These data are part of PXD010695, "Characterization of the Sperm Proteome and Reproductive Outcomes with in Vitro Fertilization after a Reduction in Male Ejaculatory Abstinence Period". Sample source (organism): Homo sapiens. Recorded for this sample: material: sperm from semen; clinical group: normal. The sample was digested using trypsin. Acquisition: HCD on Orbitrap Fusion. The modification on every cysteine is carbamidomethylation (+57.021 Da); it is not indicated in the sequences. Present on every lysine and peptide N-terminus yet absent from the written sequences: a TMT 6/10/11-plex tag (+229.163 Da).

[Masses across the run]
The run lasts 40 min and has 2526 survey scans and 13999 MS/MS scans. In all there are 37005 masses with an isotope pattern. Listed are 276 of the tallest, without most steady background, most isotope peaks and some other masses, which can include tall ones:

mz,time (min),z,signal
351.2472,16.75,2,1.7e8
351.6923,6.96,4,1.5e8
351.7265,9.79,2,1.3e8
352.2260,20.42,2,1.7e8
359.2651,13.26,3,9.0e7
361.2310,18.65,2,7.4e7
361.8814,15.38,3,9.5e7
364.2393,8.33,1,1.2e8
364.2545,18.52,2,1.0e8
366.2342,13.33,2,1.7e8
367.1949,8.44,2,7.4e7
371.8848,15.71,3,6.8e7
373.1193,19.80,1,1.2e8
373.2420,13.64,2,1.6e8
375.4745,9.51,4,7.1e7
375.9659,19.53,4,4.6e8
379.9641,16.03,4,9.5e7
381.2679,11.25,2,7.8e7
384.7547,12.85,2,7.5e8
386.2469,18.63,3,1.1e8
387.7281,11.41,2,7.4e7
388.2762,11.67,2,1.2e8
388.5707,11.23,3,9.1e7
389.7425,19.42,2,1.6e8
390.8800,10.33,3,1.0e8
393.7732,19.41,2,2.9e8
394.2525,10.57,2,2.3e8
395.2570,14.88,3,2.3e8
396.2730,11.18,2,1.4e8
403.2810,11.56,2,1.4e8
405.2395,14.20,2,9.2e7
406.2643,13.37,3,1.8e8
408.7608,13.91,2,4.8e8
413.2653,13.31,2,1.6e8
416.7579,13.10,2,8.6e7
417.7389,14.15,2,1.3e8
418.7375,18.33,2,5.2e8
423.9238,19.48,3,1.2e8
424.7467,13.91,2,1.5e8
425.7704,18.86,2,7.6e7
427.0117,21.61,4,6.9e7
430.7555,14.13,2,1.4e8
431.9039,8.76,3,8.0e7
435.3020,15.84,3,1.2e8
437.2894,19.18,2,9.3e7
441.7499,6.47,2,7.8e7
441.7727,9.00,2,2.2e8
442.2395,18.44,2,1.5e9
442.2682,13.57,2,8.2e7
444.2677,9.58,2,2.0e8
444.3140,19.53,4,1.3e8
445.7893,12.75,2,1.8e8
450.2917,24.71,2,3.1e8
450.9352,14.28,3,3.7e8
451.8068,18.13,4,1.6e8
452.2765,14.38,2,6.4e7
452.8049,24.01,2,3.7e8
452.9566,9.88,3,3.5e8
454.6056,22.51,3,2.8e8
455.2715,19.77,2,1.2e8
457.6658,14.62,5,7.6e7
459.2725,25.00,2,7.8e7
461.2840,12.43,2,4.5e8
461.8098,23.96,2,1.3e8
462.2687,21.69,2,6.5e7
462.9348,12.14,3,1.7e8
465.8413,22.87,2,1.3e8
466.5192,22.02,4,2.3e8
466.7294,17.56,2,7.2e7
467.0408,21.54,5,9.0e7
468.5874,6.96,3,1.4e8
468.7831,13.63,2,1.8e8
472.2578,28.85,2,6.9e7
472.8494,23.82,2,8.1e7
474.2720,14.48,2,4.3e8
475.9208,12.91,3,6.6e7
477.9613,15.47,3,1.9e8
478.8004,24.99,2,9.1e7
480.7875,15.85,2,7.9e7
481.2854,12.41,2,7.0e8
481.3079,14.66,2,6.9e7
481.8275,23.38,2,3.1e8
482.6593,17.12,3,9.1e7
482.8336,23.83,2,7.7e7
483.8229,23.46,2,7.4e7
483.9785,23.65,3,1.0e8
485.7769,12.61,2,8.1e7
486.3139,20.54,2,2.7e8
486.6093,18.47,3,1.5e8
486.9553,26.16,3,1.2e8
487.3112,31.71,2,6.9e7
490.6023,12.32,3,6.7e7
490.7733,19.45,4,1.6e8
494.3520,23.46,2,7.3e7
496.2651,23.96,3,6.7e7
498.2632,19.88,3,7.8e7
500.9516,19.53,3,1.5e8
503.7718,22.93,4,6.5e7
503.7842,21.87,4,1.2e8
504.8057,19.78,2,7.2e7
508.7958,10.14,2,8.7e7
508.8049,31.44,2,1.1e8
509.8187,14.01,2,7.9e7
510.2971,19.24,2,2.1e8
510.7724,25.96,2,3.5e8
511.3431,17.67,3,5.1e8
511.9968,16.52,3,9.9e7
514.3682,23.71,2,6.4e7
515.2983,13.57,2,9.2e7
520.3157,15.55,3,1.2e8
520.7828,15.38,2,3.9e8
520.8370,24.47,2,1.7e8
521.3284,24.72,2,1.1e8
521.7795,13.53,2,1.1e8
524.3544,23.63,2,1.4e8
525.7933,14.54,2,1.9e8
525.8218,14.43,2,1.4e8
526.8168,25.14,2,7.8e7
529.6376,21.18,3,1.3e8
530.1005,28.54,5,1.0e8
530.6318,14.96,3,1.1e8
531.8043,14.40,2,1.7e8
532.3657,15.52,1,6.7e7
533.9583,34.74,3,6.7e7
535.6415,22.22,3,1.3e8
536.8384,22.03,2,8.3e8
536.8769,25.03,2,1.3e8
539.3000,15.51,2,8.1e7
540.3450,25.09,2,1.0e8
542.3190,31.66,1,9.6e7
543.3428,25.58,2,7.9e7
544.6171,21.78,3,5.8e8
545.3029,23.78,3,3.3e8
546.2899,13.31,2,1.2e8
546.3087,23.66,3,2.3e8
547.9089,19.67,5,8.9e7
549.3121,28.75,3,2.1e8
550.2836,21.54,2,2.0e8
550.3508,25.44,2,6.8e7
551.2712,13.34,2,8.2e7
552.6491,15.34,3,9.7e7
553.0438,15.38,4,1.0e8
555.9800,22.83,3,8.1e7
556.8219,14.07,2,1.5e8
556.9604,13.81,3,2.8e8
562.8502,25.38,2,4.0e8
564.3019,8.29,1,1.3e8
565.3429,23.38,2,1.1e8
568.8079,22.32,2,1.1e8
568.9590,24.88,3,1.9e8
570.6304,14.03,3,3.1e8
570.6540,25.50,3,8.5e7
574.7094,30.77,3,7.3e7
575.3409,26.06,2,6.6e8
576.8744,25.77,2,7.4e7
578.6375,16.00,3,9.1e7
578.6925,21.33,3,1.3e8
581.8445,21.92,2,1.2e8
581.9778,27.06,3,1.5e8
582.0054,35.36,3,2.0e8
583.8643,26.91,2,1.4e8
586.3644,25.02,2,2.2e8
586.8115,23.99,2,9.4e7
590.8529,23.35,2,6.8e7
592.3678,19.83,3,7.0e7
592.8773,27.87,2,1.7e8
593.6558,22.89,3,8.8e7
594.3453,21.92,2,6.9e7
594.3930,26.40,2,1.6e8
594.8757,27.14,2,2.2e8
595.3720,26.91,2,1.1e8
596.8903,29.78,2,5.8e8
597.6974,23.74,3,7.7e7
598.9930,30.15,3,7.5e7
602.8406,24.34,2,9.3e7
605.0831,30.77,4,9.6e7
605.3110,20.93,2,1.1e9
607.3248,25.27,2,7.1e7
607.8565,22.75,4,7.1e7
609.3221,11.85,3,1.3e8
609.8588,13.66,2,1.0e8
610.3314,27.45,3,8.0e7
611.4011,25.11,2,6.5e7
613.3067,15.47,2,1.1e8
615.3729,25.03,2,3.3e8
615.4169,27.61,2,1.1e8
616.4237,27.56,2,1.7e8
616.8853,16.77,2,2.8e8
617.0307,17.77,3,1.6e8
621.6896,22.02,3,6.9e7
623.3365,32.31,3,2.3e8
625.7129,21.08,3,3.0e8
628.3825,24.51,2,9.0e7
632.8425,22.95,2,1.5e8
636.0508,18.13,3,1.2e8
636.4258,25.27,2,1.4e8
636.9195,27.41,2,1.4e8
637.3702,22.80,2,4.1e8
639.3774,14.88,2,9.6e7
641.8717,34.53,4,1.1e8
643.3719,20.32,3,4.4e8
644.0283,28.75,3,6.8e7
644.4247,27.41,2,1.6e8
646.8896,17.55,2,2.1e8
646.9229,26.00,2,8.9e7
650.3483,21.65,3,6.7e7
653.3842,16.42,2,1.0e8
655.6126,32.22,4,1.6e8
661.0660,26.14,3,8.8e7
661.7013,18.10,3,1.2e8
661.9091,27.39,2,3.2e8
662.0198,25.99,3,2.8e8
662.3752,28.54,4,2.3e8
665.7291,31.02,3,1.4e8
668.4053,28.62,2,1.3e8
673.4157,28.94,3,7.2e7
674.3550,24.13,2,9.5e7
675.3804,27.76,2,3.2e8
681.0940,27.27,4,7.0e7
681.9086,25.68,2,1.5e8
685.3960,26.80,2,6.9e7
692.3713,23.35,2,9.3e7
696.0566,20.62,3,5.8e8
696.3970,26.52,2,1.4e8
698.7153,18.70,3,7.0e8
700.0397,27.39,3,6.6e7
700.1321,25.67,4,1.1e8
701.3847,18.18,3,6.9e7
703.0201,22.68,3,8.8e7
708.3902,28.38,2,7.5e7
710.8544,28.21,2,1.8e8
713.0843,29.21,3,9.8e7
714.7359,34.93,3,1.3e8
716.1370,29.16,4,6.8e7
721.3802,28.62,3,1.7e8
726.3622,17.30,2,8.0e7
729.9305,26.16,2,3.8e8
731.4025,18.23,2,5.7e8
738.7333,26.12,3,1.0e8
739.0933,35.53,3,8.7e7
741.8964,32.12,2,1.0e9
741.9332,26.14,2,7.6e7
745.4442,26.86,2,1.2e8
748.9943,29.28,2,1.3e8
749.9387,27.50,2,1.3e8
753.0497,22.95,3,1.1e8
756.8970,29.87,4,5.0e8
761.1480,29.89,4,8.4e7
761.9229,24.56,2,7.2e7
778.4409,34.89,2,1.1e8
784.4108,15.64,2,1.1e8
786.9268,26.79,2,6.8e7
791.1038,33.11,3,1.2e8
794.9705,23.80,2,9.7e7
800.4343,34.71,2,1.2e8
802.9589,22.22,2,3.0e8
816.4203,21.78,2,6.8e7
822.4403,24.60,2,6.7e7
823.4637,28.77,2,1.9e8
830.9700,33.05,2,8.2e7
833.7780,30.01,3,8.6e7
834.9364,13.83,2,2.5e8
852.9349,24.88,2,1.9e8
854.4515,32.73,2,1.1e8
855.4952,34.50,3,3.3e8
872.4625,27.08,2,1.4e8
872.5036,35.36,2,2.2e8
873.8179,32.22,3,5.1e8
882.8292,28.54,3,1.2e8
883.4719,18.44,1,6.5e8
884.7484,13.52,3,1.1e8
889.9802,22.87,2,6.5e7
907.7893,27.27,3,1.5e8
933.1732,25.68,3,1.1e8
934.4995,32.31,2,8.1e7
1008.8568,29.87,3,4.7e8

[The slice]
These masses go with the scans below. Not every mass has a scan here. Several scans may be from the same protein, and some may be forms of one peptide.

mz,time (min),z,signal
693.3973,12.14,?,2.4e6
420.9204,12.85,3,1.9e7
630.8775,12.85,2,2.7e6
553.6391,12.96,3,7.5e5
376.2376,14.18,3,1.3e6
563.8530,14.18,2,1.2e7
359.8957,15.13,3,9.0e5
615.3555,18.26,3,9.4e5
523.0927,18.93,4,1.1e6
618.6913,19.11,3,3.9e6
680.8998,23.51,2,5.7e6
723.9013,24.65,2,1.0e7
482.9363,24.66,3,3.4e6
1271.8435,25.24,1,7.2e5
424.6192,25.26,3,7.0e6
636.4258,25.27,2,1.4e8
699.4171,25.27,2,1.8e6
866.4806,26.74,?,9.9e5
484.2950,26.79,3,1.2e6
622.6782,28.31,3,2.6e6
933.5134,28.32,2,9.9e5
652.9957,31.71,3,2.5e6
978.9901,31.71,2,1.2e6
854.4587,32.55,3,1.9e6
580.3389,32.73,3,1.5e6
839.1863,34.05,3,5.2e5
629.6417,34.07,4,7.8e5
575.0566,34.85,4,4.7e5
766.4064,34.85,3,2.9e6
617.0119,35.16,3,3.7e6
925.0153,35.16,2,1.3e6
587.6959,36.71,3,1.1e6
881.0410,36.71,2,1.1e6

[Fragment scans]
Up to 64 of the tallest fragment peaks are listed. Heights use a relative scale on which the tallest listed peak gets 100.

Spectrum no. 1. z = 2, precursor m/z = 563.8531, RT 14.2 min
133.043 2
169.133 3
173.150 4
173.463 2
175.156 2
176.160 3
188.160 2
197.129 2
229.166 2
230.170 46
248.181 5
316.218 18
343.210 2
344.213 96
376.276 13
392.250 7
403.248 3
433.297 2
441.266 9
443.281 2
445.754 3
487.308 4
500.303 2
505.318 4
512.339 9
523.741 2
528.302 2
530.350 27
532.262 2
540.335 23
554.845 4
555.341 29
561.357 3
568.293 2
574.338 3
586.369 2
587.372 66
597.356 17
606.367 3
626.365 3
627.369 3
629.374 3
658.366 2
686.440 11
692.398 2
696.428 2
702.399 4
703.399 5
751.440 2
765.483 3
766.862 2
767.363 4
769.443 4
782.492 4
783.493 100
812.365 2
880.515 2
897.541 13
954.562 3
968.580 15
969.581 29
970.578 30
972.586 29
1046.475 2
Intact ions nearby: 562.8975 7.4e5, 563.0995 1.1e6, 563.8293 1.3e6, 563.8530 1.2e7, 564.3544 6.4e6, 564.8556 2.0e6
Fragment assignments: [(169.133, "PV-28 internal"), (197.129, "PV internal"), (230.170, "intact tag"), (316.218, "a1"), (344.213, "b1"), (376.276, "y1"), (392.250, "y6^2"), (433.297, "y2"), (441.266, "b2"), (512.339, "a3"), (530.350, "y3"), (540.335, "b3"), (554.845, "p-18^2"), (555.341, "p-17^2"), (587.372, "y4"), (597.356, "b4"), (686.440, "y5"), (783.493, "y6")]
Putative peptide: NPVGPGK
Conf.: 99%

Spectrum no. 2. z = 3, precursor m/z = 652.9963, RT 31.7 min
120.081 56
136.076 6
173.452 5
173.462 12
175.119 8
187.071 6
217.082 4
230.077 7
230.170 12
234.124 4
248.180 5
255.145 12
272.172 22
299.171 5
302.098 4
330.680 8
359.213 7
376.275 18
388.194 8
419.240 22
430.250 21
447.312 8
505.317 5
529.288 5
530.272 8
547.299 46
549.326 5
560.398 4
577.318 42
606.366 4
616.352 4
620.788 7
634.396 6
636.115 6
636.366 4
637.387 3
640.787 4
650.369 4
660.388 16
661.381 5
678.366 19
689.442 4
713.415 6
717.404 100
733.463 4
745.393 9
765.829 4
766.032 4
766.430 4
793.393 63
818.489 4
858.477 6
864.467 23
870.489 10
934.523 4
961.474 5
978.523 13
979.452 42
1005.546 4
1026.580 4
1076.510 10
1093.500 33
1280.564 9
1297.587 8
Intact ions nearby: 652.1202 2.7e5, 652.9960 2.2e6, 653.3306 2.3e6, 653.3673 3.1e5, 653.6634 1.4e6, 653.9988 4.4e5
Fragment assignments: [(120.081, "immonium F"), (175.119, "y1"), (187.071, "DA internal"), (217.082, "TD internal"), (230.077, "DN internal"), (230.170, "intact tag"), (255.145, "y2-17"), (272.172, "y2"), (299.171, "GIQ internal"), (302.098, "DAD internal"), (359.213, "b1"), (419.240, "y3"), (430.250, "b2"), (529.288, "y4-18"), (530.272, "y4-17"), (547.299, "y4"), (549.326, "a3"), (577.318, "b3"), (650.369, "a4"), (660.388, "y5"), (678.366, "b4"), (717.404, "y6"), (793.393, "b5"), (864.467, "y7"), (978.523, "y8"), (979.452, "b7"), (1076.510, "y9-17"), (1093.500, "b8"), (1280.564, "b10-17"), (1297.587, "b10")]
Putative peptide: EAFTDADNFGIQFPR
Conf.: 99%

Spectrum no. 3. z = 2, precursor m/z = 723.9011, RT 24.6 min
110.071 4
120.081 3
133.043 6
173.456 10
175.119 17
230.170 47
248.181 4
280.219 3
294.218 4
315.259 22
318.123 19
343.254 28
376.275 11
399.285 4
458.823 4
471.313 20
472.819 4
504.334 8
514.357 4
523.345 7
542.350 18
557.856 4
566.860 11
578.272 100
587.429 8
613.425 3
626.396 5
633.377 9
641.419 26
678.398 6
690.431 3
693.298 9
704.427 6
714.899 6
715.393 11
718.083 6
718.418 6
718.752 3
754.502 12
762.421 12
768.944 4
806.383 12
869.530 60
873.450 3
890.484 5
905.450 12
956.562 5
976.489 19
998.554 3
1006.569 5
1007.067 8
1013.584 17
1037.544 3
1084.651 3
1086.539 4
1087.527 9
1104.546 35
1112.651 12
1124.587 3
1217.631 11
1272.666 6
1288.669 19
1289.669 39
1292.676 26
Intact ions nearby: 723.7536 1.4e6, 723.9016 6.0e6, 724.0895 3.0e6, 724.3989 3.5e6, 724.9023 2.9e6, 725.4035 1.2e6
Fragment assignments: [(133.043, "immonium C(cam)"), (175.119, "y1"), (230.170, "intact tag"), (315.259, "a1"), (318.123, "y2-17"), (343.254, "b1"), (471.313, "b2"), (514.357, "a3"), (542.350, "b3"), (578.272, "y5"), (613.425, "a4"), (641.419, "b4"), (693.298, "y6"), (714.899, "p-18^2"), (715.393, "p-17^2"), (754.502, "b5"), (806.383, "y7"), (869.530, "b6"), (905.450, "y8"), (956.562, "b7"), (976.489, "y9"), (1013.584, "b8"), (1084.651, "a9"), (1086.539, "y10-18"), (1087.527, "y10-17"), (1104.546, "y10"), (1112.651, "b9")]
Putative peptide: IQAVIDSGVCR
Conf.: 99%

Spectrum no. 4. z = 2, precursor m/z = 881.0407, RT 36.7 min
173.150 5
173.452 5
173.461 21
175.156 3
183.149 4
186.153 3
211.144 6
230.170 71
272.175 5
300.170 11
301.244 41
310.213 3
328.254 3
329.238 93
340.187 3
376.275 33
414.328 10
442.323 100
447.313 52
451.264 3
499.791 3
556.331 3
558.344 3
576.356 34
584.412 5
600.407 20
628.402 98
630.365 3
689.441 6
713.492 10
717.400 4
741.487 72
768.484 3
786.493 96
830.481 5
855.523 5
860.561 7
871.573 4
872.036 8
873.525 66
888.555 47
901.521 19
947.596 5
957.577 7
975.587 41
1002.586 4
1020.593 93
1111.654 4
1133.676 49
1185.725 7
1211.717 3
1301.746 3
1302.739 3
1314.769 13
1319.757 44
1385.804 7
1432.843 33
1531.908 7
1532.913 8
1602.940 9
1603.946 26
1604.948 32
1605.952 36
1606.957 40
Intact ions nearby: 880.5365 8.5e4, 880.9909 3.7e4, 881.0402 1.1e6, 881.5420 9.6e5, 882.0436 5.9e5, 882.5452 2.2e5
Fragment assignments: [(183.149, "PI-28 internal"), (211.144, "PI internal"), (230.170, "intact tag"), (272.175, "LW-28 internal"), (300.170, "LW internal"), (301.244, "a1"), (329.238, "b1"), (340.187, "PIE internal"), (376.275, "y1"), (414.328, "a2"), (442.323, "b2"), (447.313, "y2"), (558.344, "y3-18"), (576.356, "y3"), (600.407, "a3"), (628.402, "b3"), (689.441, "y4"), (713.492, "a4"), (741.487, "b4"), (768.484, "y5-18"), (786.493, "y5"), (860.561, "a5"), (872.036, "p-18^2"), (873.525, "y6"), (888.555, "b5"), (947.596, "a6"), (957.577, "b6-18"), (975.587, "b6"), (1002.586, "y7-18"), (1020.593, "y7"), (1133.676, "y8"), (1185.725, "b8"), (1301.746, "y9-18"), (1302.739, "y9-17"), (1314.769, "b9"), (1319.757, "y9"), (1385.804, "b10"), (1432.843, "y10")]
Putative peptide: VLWIFSPIEAK
Conf.: 99%

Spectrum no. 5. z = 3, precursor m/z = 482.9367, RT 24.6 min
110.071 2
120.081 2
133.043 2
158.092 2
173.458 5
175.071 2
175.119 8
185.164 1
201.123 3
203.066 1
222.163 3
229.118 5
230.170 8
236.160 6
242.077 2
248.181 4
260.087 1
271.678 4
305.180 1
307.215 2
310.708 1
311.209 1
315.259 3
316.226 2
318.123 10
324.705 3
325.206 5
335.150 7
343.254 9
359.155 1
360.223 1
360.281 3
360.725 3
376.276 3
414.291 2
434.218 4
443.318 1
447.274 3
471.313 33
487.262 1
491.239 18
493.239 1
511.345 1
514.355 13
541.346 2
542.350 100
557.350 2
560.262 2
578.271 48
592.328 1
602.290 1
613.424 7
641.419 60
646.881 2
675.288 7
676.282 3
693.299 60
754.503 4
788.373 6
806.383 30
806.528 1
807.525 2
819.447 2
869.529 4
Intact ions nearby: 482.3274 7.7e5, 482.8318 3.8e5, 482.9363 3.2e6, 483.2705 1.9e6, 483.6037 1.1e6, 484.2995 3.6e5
Same neutral mass as scan 3, in a different charge state and at about the same time. The peaks in common include that scan's b3, b4, b5, b6, y1, y5, y6 and y7.
Fragment assignments: [(133.043, "immonium C(cam)"), (158.092, "y1-17"), (175.071, "DS-28 internal"), (175.119, "y1"), (201.123, "ID-28 internal"), (203.066, "DS internal"), (229.118, "ID internal"), (230.170, "intact tag"), (242.077, "DSG-18 internal"), (260.087, "DSG internal"), (315.259, "a1"), (318.123, "y2-17"), (335.150, "y2"), (343.254, "b1"), (359.155, "DSGV internal"), (434.218, "y3"), (443.318, "a2"), (471.313, "b2"), (491.239, "y4"), (514.355, "a3"), (542.350, "b3"), (560.262, "y5-18"), (578.271, "y5"), (613.424, "a4"), (641.419, "b4"), (675.288, "y6-18"), (693.299, "y6"), (754.503, "b5"), (788.373, "y7-18"), (806.383, "y7"), (869.529, "b6")]
Putative peptide: IQAVIDSGVCR
Conf.: 99%

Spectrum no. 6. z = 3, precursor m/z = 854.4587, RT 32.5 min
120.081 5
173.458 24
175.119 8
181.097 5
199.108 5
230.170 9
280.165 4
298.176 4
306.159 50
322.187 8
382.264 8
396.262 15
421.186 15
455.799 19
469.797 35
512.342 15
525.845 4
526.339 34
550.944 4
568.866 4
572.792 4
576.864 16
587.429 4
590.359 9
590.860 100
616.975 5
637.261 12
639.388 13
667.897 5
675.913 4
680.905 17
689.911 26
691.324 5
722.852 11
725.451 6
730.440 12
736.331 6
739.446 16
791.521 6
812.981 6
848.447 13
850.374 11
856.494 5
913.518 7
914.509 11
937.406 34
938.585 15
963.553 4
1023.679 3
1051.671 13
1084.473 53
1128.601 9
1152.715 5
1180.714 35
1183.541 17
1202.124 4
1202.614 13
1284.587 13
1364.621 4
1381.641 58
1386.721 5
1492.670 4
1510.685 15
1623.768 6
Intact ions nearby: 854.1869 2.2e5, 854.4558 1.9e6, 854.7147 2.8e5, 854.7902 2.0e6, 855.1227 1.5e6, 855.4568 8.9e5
Fragment assignments: [(120.081, "immonium F"), (175.119, "y1"), (181.097, "PT-18 internal"), (199.108, "PT internal"), (230.170, "intact tag"), (280.165, "PTV-18 internal"), (298.176, "PTV internal"), (306.159, "y2"), (396.262, "b3^2"), (421.186, "y3"), (469.797, "b4^2"), (526.339, "b5^2"), (587.429, "b1"), (590.860, "b6^2"), (637.261, "y5"), (639.388, "b7^2"), (680.905, "b8-18^2"), (689.911, "b8^2"), (691.324, "y12^2"), (730.440, "b9-18^2"), (736.331, "y6"), (739.446, "b9^2"), (791.521, "b3"), (812.981, "b10^2"), (848.447, "p-18^3"), (850.374, "y7"), (856.494, "b11^2"), (913.518, "b12^2"), (937.406, "y8"), (938.585, "b4"), (1023.679, "a5"), (1051.671, "b5"), (1084.473, "y9"), (1128.601, "b16^2"), (1152.715, "a6"), (1180.714, "b6"), (1183.541, "y10"), (1284.587, "y11"), (1364.621, "y12-17"), (1381.641, "y12"), (1492.670, "y13-18"), (1510.685, "y13"), (1623.768, "y14")]
Putative peptide: KGFFIEPTVFSNVTDDMR
Conf.: 99%

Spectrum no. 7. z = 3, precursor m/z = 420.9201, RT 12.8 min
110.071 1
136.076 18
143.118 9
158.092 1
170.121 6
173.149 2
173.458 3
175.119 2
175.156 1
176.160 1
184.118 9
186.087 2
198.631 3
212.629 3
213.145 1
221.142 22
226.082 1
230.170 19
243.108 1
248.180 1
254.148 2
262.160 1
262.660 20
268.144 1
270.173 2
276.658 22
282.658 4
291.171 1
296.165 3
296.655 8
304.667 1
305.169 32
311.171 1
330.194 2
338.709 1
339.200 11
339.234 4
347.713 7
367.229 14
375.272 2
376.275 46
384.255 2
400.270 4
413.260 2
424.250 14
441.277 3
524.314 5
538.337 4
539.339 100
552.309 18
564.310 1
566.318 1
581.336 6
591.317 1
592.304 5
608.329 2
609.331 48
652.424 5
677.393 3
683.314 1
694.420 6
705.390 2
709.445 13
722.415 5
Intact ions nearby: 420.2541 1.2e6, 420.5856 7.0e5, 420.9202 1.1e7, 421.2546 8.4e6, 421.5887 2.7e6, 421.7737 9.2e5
Fragment assignments: [(110.071, "immonium H"), (136.076, "immonium Y"), (158.092, "GQ-28 internal"), (184.118, "b1^2"), (186.087, "GQ internal"), (212.629, "b2^2"), (230.170, "intact tag"), (243.108, "GQG internal"), (268.144, "b3-17^2"), (270.173, "y2^2"), (276.658, "b3^2"), (296.165, "b4-18^2"), (296.655, "b4-17^2"), (305.169, "b4^2"), (339.234, "a1"), (367.229, "b1"), (376.275, "y1"), (424.250, "b2"), (524.314, "a3"), (539.339, "y2"), (552.309, "b3"), (581.336, "a4"), (591.317, "b4-18"), (592.304, "b4-17"), (609.331, "b4"), (652.424, "y3"), (694.420, "a5"), (705.390, "b5-17"), (709.445, "y4"), (722.415, "b5")]
Putative peptide: HGQGIYK
Conf.: 99%

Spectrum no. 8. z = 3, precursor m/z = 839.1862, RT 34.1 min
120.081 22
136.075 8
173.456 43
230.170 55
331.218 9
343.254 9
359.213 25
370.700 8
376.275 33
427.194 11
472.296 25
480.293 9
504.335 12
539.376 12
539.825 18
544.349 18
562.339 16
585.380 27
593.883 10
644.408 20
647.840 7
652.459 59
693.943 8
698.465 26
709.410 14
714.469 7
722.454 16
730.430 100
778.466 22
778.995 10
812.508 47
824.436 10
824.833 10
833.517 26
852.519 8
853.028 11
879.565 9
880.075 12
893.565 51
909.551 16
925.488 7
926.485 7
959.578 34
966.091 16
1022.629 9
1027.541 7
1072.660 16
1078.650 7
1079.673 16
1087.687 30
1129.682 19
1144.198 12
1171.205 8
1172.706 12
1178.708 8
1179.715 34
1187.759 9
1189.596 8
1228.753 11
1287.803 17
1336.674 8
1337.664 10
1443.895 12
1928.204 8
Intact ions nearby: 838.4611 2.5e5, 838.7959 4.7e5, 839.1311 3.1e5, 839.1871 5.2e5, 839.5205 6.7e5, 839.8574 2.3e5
Fragment assignments: [(120.081, "immonium F"), (230.170, "intact tag"), (331.218, "a1"), (359.213, "b1"), (376.275, "y1"), (472.296, "b2"), (504.335, "y2"), (544.349, "y5^2"), (585.380, "b3"), (593.883, "y6^2"), (644.408, "y7^2"), (693.943, "y8^2"), (698.465, "b4"), (722.454, "y9^2"), (730.430, "y4"), (778.995, "y10^2"), (812.508, "b5"), (833.517, "p-17^3"), (852.519, "y11^2"), (853.028, "y11^2 iso1"), (893.565, "b12^2"), (909.551, "y12^2"), (959.578, "b6"), (966.091, "y13^2"), (1022.629, "y14^2"), (1072.660, "b7"), (1087.687, "y5"), (1129.682, "b8"), (1228.753, "b9"), (1287.803, "y7"), (1443.895, "y9")]
Putative peptide: EILLNFIGVTVKPEQK
Conf.: 99%

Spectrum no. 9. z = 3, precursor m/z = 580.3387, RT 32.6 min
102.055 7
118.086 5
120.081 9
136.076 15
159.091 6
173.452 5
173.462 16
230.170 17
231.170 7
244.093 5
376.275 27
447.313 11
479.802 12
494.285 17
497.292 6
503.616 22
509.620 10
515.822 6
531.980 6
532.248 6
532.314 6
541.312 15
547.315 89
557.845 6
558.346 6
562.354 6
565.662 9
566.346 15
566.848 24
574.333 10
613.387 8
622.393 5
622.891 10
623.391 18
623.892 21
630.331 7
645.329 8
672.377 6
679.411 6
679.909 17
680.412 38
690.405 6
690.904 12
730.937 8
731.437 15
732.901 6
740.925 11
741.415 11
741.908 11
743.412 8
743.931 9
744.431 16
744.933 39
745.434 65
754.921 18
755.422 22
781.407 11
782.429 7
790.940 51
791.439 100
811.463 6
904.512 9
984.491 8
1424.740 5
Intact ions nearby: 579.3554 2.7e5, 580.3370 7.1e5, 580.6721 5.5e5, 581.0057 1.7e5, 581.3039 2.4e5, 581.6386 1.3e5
Fragment assignments: [(102.055, "immonium E"), (118.086, "y1"), (230.170, "intact tag"), (231.170, "y2"), (479.802, "b4^2"), (574.333, "p-18^3"), (613.387, "b7-18^2"), (622.393, "b7^2"), (679.411, "b8^2"), (690.904, "y10^2"), (754.921, "b9^2"), (755.422, "b9^2 iso1"), (781.407, "y7"), (811.463, "b10^2")]
Putative peptide: EKLEATINELV and a sodium ion in place of a proton (+21.982 Da), position not fixed by the fragments
Conf.: 40%
Close rivals: another sequence or form (confidence 60%)

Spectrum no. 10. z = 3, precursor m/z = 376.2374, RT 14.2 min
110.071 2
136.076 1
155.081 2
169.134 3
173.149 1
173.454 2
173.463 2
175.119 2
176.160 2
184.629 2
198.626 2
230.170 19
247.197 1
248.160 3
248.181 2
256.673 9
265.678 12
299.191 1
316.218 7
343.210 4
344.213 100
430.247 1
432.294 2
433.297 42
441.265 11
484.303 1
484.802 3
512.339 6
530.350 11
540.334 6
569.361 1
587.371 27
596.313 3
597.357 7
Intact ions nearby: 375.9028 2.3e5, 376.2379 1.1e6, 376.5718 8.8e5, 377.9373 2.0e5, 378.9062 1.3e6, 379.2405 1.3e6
The same neutral mass as scan 1, in a different charge state and at about the same time. Shared peaks include that scan's b1, b2, b3, b4, y2, y3 and y4.
Fragment assignments: [(155.081, "GP internal"), (230.170, "intact tag"), (265.678, "y3^2"), (316.218, "a1"), (344.213, "b1"), (433.297, "y2"), (441.265, "b2"), (512.339, "a3"), (530.350, "y3"), (540.334, "b3"), (569.361, "y4-18"), (587.371, "y4"), (597.357, "b4")]
Putative peptide: NPVGPGK
Conf.: 99%

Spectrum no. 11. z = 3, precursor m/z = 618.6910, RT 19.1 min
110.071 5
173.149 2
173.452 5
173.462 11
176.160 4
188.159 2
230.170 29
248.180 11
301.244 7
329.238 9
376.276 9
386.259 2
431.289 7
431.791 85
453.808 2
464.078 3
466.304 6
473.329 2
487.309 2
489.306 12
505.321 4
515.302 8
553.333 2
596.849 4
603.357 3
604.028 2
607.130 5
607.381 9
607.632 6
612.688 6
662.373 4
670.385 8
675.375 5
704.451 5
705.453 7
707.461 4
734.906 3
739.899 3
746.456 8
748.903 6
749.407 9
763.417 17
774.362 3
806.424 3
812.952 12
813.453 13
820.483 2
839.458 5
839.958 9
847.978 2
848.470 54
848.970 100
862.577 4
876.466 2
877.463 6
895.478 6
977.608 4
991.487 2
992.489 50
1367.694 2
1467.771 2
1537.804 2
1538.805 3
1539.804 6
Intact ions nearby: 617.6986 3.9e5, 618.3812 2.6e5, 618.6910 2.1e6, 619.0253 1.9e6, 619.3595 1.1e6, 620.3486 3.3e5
Fragment assignments: [(230.170, "intact tag"), (301.244, "a1"), (329.238, "b1"), (376.276, "y1"), (386.259, "b2"), (431.791, "y3^2"), (487.309, "a3"), (489.306, "y4^2"), (505.321, "y2"), (515.302, "b3"), (553.333, "y6^2"), (596.849, "y7^2"), (612.688, "p-18^3"), (662.373, "b4"), (670.385, "y8^2"), (675.375, "b9^2"), (734.906, "y9^2"), (739.899, "b10^2"), (749.407, "b5"), (763.417, "y10^2"), (806.424, "b6"), (862.577, "y3"), (877.463, "b7"), (977.608, "y4"), (992.489, "b8")]
Putative peptide: VGEFSGAN[Deamidated]KEK
Conf.: 99%

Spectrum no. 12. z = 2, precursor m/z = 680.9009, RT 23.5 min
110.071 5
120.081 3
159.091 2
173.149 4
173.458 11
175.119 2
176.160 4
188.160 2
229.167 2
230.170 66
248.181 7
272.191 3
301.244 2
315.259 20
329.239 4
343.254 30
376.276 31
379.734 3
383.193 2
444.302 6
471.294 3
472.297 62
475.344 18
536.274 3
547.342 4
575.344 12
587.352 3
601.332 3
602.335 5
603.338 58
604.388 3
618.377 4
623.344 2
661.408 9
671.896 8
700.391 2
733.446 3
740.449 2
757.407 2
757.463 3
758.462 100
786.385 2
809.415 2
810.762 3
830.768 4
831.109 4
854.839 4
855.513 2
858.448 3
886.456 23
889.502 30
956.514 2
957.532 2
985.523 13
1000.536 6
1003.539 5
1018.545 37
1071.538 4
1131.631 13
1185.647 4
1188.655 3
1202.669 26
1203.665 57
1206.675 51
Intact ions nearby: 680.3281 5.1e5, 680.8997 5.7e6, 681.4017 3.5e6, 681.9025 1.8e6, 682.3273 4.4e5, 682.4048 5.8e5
Fragment assignments: [(230.170, "intact tag"), (315.259, "a1"), (343.254, "b1"), (376.276, "y1"), (379.734, "y5^2"), (383.193, "PGEV internal"), (444.302, "a2"), (472.297, "b2"), (475.344, "y2"), (575.344, "a3"), (603.338, "b3"), (604.388, "y3"), (661.408, "y4"), (671.896, "p-18^2"), (700.391, "b4"), (740.449, "y5-18"), (757.407, "b5"), (758.462, "y5"), (886.456, "b6"), (889.502, "y6"), (957.532, "a7"), (985.523, "b7"), (1000.536, "y7-18"), (1018.545, "y7")]
Putative peptide: IEMPGEVK
Conf.: 99%

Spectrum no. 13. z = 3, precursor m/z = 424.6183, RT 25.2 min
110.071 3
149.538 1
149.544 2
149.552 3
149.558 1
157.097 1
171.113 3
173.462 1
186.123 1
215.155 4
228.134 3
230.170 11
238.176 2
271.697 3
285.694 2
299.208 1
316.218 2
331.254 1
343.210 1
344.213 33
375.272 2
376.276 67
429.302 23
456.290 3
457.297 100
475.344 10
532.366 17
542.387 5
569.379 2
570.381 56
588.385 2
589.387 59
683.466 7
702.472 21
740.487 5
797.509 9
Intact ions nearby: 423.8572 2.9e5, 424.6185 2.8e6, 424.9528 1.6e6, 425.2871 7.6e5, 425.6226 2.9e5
Fragment assignments: [(157.097, "GV internal"), (171.113, "LG internal"), (228.134, "LGG internal"), (230.170, "intact tag"), (238.176, "y2^2"), (316.218, "a1"), (344.213, "b1"), (376.276, "y1"), (429.302, "a2"), (457.297, "b2"), (475.344, "y2"), (532.366, "y3"), (542.387, "a3"), (570.381, "b3"), (589.387, "y4"), (683.466, "b4"), (702.472, "y5"), (740.487, "b5"), (797.509, "b6")]
Putative peptide: NIILGGVK
Conf.: 99%

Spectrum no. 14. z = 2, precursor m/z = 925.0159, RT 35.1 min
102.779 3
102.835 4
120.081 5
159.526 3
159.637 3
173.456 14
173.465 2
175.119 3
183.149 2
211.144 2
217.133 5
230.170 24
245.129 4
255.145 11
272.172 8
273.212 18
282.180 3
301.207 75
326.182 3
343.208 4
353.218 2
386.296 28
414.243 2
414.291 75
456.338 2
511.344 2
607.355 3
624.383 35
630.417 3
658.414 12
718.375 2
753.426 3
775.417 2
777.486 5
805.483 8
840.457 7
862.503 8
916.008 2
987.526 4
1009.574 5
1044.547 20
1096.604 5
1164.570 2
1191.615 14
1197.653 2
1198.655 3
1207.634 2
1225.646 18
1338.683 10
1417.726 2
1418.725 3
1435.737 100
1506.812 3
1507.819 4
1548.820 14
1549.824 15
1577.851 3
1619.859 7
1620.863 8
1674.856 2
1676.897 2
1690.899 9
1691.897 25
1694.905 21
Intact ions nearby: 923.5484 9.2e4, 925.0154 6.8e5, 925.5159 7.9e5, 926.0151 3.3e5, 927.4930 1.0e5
Fragment assignments: [(120.081, "immonium F"), (175.119, "y1"), (183.149, "LP-28 internal"), (211.144, "LP internal"), (217.133, "PF-28 internal"), (230.170, "intact tag"), (245.129, "PF internal"), (255.145, "y2-17"), (272.172, "y2"), (273.212, "a1"), (282.180, "PLA internal"), (301.207, "b1"), (326.182, "y3-17"), (343.208, "y3"), (353.218, "PLAA internal"), (386.296, "a2"), (414.243, "y4"), (414.291, "b2"), (511.344, "b3"), (607.355, "y6-17"), (624.383, "y6"), (630.417, "a4"), (658.414, "b4"), (718.375, "y13^2"), (753.426, "y7"), (777.486, "a5"), (805.483, "b5"), (840.457, "y8"), (862.503, "b6"), (916.008, "p-18^2"), (987.526, "y9"), (1009.574, "b7"), (1044.547, "y10"), (1096.604, "b8"), (1191.615, "y11"), (1197.653, "a9"), (1198.655, "a9 iso1"), (1207.634, "b9-18"), (1225.646, "b9"), (1338.683, "y12"), (1417.726, "y13-18"), (1418.725, "y13-18 iso1"), (1435.737, "y13"), (1506.812, "b12"), (1507.819, "b12 iso1"), (1548.820, "y14"), (1549.824, "y14 iso1"), (1577.851, "b13")]
Putative peptide: ALPFFGFSEPLAAPR
Conf.: 99%

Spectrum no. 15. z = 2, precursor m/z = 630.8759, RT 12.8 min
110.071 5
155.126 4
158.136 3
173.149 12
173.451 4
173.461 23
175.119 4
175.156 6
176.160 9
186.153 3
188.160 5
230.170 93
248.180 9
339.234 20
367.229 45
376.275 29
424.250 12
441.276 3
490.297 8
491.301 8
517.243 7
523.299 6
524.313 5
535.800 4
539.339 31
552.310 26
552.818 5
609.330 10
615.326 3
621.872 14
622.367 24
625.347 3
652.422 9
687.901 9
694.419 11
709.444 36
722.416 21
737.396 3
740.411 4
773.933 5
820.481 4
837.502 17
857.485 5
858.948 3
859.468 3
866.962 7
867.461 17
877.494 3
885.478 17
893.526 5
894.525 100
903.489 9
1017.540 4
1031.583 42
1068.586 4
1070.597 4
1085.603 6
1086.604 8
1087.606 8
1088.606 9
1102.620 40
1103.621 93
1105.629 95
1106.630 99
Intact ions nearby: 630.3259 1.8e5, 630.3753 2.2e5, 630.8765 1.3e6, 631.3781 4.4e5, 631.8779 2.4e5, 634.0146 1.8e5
Same neutral mass as scan 7, in a different charge state and at about the same time. Recurring here: scan 7's b2, b3, b4, b5, y1, y2, y3 and y4.
Fragment assignments: [(110.071, "immonium H"), (230.170, "intact tag"), (339.234, "a1"), (367.229, "b1"), (376.275, "y1"), (424.250, "b2"), (524.313, "a3"), (539.339, "y2"), (552.310, "b3"), (609.330, "b4"), (621.872, "p-18^2"), (622.367, "p-17^2"), (652.422, "y3"), (694.419, "a5"), (709.444, "y4"), (722.416, "b5"), (820.481, "y5-17"), (837.502, "y5"), (857.485, "a6"), (867.461, "b6-18"), (877.494, "y6-17"), (885.478, "b6"), (894.525, "y6")]
Putative peptide: HGQGIYK
Conf.: 99%

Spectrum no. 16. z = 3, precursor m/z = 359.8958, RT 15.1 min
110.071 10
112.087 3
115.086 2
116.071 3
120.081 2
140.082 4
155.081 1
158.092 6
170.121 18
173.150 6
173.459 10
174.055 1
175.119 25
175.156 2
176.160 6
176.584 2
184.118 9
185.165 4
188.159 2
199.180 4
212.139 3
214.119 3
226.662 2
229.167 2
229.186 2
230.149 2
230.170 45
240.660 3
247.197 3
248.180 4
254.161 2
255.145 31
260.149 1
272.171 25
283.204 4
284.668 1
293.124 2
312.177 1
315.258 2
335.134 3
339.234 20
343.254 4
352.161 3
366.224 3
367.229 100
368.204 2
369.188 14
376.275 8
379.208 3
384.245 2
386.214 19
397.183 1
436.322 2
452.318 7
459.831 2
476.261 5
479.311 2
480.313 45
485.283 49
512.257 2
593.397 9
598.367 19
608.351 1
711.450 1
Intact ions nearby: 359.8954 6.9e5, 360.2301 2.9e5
Fragment assignments: [(110.071, "immonium H"), (112.087, "immonium R-17"), (158.092, "y1-17"), (175.119, "y1"), (184.118, "b1^2"), (214.119, "VN internal"), (230.170, "intact tag"), (240.660, "b2^2"), (254.161, "y2-18"), (255.145, "y2-17"), (272.171, "y2"), (339.234, "a1"), (367.229, "b1"), (368.204, "y3-18"), (369.188, "y3-17"), (386.214, "y3"), (452.318, "a2"), (480.313, "b2"), (485.283, "y4"), (593.397, "b3"), (598.367, "y5"), (711.450, "y6")]
Putative peptide: HLLVNPR
Conf.: 99%

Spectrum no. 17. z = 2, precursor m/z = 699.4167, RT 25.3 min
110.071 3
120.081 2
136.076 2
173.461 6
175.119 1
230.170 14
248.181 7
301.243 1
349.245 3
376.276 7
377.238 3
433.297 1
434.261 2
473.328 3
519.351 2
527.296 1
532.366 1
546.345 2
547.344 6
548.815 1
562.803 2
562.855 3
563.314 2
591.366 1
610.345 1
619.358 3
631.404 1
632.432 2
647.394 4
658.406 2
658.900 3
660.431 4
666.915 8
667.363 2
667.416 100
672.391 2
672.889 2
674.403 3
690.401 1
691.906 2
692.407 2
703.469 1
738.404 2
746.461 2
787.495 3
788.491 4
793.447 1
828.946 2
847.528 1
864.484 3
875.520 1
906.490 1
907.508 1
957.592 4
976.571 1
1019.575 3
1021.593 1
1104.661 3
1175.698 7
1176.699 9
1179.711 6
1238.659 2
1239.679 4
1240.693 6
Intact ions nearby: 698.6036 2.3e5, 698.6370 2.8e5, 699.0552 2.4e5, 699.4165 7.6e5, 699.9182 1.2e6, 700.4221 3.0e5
Fragment assignments: [(120.081, "immonium F"), (230.170, "intact tag"), (349.245, "a1"), (376.276, "y1"), (377.238, "b1"), (434.261, "b2"), (519.351, "a3"), (546.345, "y3-64"), (547.344, "b3"), (610.345, "y3"), (632.432, "a4"), (660.431, "b4"), (667.416, "p-64^2"), (674.403, "y4-64"), (738.404, "y4"), (787.495, "y5-64"), (788.491, "b5"), (847.528, "a6"), (875.520, "b6"), (957.592, "y7-64"), (1021.593, "y7")]
Putative peptide: FGLIQSM[Oxidation]K
Conf.: 90%

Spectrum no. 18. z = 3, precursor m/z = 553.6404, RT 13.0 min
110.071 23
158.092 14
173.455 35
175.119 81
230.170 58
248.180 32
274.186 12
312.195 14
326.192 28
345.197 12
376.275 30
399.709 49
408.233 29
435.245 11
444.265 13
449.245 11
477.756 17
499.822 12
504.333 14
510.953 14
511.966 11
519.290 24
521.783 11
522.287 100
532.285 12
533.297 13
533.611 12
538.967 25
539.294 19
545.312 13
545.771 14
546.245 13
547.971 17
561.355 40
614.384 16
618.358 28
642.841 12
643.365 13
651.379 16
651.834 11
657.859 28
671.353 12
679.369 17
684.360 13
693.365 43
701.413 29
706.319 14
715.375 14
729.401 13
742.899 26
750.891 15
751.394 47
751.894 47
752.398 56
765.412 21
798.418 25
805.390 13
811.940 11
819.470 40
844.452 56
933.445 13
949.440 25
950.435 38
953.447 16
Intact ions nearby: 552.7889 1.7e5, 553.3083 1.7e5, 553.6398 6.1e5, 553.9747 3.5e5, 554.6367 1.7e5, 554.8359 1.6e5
Fragment assignments: [(158.092, "y1-17"), (175.119, "y1"), (230.170, "intact tag"), (274.186, "y2"), (345.197, "b1"), (408.233, "b5^2"), (444.265, "b2"), (519.290, "y5"), (545.312, "b3"), (618.358, "y6"), (642.841, "b10^2"), (657.859, "y12^2"), (684.360, "b11-18^2"), (693.365, "b11^2"), (742.899, "b12^2"), (844.452, "y8")]
Putative peptide: DVTNRPEVGSTVR
Conf.: 99%

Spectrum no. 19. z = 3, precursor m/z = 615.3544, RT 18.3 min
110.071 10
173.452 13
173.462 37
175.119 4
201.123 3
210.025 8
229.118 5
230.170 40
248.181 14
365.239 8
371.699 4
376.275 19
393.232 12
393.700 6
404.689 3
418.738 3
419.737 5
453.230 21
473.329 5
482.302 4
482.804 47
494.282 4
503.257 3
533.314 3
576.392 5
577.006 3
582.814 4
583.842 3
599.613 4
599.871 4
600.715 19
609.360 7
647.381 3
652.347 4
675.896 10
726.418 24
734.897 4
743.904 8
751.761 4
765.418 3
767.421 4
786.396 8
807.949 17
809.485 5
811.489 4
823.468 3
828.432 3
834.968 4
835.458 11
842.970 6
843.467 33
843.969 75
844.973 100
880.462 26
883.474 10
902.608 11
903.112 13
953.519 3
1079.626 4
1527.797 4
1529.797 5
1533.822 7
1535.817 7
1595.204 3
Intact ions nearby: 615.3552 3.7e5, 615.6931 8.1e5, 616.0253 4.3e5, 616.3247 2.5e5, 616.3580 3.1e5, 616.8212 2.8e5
Fragment assignments: [(230.170, "intact tag"), (365.239, "a1"), (376.275, "y1"), (393.232, "b1"), (482.804, "y4^2"), (494.282, "b2"), (609.360, "p-18^3"), (647.381, "y7^2"), (652.347, "b4"), (675.896, "y8^2"), (726.418, "y9^2"), (734.897, "b9^2"), (880.462, "b6"), (1079.626, "y5")]
Putative peptide: YTGTLDCAKK
Conf.: 99%

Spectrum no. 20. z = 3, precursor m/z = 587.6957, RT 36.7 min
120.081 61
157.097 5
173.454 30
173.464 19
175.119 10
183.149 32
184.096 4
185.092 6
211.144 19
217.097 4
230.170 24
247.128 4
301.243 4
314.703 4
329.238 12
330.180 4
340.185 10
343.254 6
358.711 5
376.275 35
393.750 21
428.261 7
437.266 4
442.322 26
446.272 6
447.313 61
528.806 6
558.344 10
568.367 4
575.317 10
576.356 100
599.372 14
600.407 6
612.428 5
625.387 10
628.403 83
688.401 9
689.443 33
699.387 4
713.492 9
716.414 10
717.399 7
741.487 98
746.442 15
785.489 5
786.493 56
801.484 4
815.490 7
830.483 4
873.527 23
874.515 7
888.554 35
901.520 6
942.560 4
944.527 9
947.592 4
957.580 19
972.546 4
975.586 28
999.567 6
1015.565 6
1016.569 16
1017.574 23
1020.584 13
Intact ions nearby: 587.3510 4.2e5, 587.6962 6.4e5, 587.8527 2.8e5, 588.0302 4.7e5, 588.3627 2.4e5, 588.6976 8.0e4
Same neutral mass as scan 4, in a different charge state and at about the same time. Shared peaks include scan 4's b6, y1, y2, y3, y4, y5, y6 and y7.
Fragment assignments: [(120.081, "immonium F"), (157.097, "SP-28 internal"), (183.149, "PI-28 internal"), (185.092, "SP internal"), (211.144, "PI internal"), (230.170, "intact tag"), (301.243, "a1"), (329.238, "b1"), (340.185, "PIE internal"), (376.275, "y1"), (393.750, "y5^2"), (428.261, "y6-18^2"), (437.266, "y6^2"), (442.322, "b2"), (447.313, "y2"), (558.344, "y3-18"), (576.356, "y3"), (600.407, "a3"), (628.403, "b3"), (689.443, "y4"), (713.492, "a4"), (741.487, "b4"), (786.493, "y5"), (873.527, "y6"), (888.554, "b5"), (947.592, "a6"), (957.580, "b6-18"), (975.586, "b6"), (1020.584, "y7")]
Putative peptide: VLWIFSPIEAK
Conf.: 99%

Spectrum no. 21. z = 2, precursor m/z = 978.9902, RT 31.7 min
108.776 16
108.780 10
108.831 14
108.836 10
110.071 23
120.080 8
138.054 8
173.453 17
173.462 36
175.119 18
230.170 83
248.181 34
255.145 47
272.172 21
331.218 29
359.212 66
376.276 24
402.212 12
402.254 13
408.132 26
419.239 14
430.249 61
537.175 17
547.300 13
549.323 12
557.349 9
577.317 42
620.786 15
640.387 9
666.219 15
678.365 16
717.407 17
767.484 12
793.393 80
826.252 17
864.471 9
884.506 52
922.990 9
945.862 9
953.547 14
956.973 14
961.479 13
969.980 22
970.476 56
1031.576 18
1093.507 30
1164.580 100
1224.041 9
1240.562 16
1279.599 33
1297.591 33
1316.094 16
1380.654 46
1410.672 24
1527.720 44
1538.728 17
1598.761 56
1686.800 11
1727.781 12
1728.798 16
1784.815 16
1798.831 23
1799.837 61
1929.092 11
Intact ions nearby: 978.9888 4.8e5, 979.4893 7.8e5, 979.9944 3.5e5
Same neutral mass as scan 2, in a different charge state and at about the same time. Shared peaks include that scan's b8, b10, y1, y2, y3, y4, y6 and y7.
Fragment assignments: [(120.080, "immonium F"), (175.119, "y1"), (230.170, "intact tag"), (255.145, "y2-17"), (272.172, "y2"), (331.218, "a1"), (359.212, "b1"), (402.212, "y3-17"), (402.254, "a2"), (419.239, "y3"), (430.249, "b2"), (547.300, "y4"), (549.323, "a3"), (577.317, "b3"), (678.365, "b4"), (717.407, "y6"), (793.393, "b5"), (864.471, "y7"), (961.479, "y8-17"), (969.980, "p-18^2"), (970.476, "p-17^2"), (1093.507, "b8"), (1164.580, "y10"), (1240.562, "b9"), (1279.599, "y11"), (1297.591, "b10"), (1380.654, "y12"), (1410.672, "b11"), (1527.720, "y13"), (1538.728, "b12"), (1598.761, "y14")]
Putative peptide: EAFTDADNFGIQFPR
Conf.: 99%

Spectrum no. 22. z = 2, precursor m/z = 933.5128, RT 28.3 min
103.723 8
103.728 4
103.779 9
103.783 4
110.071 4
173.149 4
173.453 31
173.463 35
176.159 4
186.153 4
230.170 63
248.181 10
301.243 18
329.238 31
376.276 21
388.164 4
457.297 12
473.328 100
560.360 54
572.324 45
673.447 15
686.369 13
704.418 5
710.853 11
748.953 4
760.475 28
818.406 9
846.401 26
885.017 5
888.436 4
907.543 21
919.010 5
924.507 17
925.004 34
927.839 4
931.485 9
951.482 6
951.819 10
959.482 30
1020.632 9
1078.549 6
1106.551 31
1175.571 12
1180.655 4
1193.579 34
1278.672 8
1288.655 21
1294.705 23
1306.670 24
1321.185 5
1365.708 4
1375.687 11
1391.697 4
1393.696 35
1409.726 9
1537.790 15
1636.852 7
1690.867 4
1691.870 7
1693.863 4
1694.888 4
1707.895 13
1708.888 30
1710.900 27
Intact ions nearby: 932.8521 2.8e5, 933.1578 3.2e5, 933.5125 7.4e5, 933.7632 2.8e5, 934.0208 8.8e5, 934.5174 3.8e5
Fragment assignments: [(230.170, "intact tag"), (301.243, "a1"), (329.238, "b1"), (376.276, "y1"), (388.164, "NCL internal"), (457.297, "b2"), (473.328, "y2"), (560.360, "y3"), (572.324, "b3"), (673.447, "y4"), (686.369, "b4"), (760.475, "y5"), (818.406, "a5"), (846.401, "b5"), (907.543, "y6"), (924.507, "p-18^2"), (925.004, "p-17^2"), (931.485, "a6"), (959.482, "b6"), (1020.632, "y7"), (1078.549, "a7"), (1106.551, "b7"), (1175.571, "b8-18"), (1180.655, "y8"), (1193.579, "b8"), (1278.672, "a9"), (1288.655, "b9-18"), (1294.705, "y9"), (1306.670, "b9"), (1365.708, "a10"), (1375.687, "b10-18"), (1393.696, "b10"), (1409.726, "y10"), (1537.790, "y11")]
Putative peptide: VQDNCLFSISPK
Conf.: 99%

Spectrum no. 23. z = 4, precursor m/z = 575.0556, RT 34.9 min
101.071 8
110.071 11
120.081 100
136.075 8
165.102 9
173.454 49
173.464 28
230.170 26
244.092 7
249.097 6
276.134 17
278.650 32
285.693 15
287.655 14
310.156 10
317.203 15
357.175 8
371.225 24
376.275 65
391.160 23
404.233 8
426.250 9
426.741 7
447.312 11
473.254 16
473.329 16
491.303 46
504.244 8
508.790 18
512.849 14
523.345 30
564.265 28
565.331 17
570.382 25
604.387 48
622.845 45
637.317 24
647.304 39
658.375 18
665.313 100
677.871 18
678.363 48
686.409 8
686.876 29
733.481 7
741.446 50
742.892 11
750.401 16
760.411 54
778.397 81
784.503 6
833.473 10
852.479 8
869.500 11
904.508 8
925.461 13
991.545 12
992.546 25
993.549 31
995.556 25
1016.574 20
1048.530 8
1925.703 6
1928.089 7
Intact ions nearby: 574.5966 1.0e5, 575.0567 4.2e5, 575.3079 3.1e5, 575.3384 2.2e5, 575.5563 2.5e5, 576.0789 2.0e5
Fragment assignments: [(101.071, "immonium Q"), (110.071, "immonium H"), (120.081, "immonium F"), (230.170, "intact tag"), (244.092, "QD internal"), (276.134, "FQ internal"), (317.203, "b1"), (357.175, "QDI internal"), (371.225, "y4^2"), (376.275, "y1"), (391.160, "FQD internal"), (404.233, "b2"), (426.250, "y5-18^2"), (426.741, "y5-17^2"), (491.303, "y2"), (504.244, "LFQD internal"), (508.790, "y6^2"), (564.265, "b3"), (565.331, "y7^2"), (604.387, "y3"), (622.845, "y8^2"), (637.317, "a4"), (647.304, "b4-18"), (665.313, "b4"), (677.871, "y9-18^2"), (678.363, "y9-17^2"), (686.876, "y9^2"), (741.446, "y4"), (750.401, "a5"), (760.411, "y10^2"), (778.397, "b5"), (852.479, "y5-17"), (869.500, "y5"), (925.461, "b6"), (1016.574, "y6")]
Putative peptide: SSCTLFQDIFQHLDK
Conf.: 99%

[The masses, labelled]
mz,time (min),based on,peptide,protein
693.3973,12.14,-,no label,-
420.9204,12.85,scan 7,HGQGIYK,RSPH1
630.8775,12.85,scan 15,HGQGIYK,RSPH1
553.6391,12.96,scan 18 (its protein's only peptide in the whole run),DVTNRPEVGSTVR,RIC8B (rests on one peptide)
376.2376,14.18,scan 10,NPVGPGK,RSPH1
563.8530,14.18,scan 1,NPVGPGK,RSPH1
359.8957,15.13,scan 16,HLLVNPR,ACTR10
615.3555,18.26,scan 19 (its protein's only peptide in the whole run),YTGTLDCAKK,SLC25A20 (rests on one peptide)
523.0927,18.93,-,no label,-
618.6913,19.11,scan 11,VGEFSGAN[Deamidated]KEK,TXN
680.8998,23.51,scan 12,IEMPGEVK,ALDH1A2
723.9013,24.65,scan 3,IQAVIDSGVCR,KPNA5 (or a close relative)
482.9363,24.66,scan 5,IQAVIDSGVCR,KPNA5 (or a close relative)
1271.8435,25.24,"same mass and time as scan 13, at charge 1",NIILGGVK,UBA1
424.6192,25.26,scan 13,NIILGGVK,UBA1
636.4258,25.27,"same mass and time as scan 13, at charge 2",NIILGGVK,UBA1
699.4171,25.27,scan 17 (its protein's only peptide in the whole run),FGLIQSM[Oxidation]K,IST1 (rests on one peptide)
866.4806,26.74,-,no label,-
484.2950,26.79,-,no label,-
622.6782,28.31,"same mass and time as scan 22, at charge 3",VQDNCLFSISPK,CFAP65
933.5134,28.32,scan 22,VQDNCLFSISPK,CFAP65
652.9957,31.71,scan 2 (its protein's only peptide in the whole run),EAFTDADNFGIQFPR,PLSCR2 (rests on one peptide)
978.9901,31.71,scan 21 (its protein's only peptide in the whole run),EAFTDADNFGIQFPR,PLSCR2 (rests on one peptide)
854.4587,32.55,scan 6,KGFFIEPTVFSNVTDDMR,ALDH1A2
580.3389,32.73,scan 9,EKLEATINELV + a sodium ion in place of a proton (+21.982 Da) (site open) (only a guess),"TXN, if the peptide is right"
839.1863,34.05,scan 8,EILLNFIGVTVKPEQK,CFAP65
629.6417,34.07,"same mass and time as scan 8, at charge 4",EILLNFIGVTVKPEQK,CFAP65
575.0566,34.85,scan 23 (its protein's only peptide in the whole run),SSCTLFQDIFQHLDK,MINPP1 (rests on one peptide)
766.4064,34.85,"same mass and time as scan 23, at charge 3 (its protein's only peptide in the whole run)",SSCTLFQDIFQHLDK,MINPP1 (rests on one peptide)
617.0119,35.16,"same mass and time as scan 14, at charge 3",ALPFFGFSEPLAAPR,UBA1
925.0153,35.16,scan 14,ALPFFGFSEPLAAPR,UBA1
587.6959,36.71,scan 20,VLWIFSPIEAK,CFAP65
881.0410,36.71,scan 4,VLWIFSPIEAK,CFAP65

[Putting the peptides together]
- Scans 1, 7, 10 and 15: 2 peptides of Radial spoke head 1 homolog (RSPH1, Q8WYR4). These scans cover residues 54-60 and 167-173 of its 309 residues.
- Scans 4, 8, 20 and 22: 3 peptides of Cilia- and flagella-associated protein 65 (CFAP65, Q6ZU64). These scans cover residues 1232-1243, 1280-1295 and 1370-1380 of its 1925 residues.
- Scans 6 and 12: 2 peptides of Retinal dehydrogenase 2 (ALDH1A2, O94788). These scans cover residues 6-13 and 395-412 of its 518 residues.
- Scans 13 and 14: 2 peptides of Ubiquitin-like modifier-activating enzyme 1 (UBA1, P22314). These scans cover residues 90-97 and 930-944 of its 1058 residues.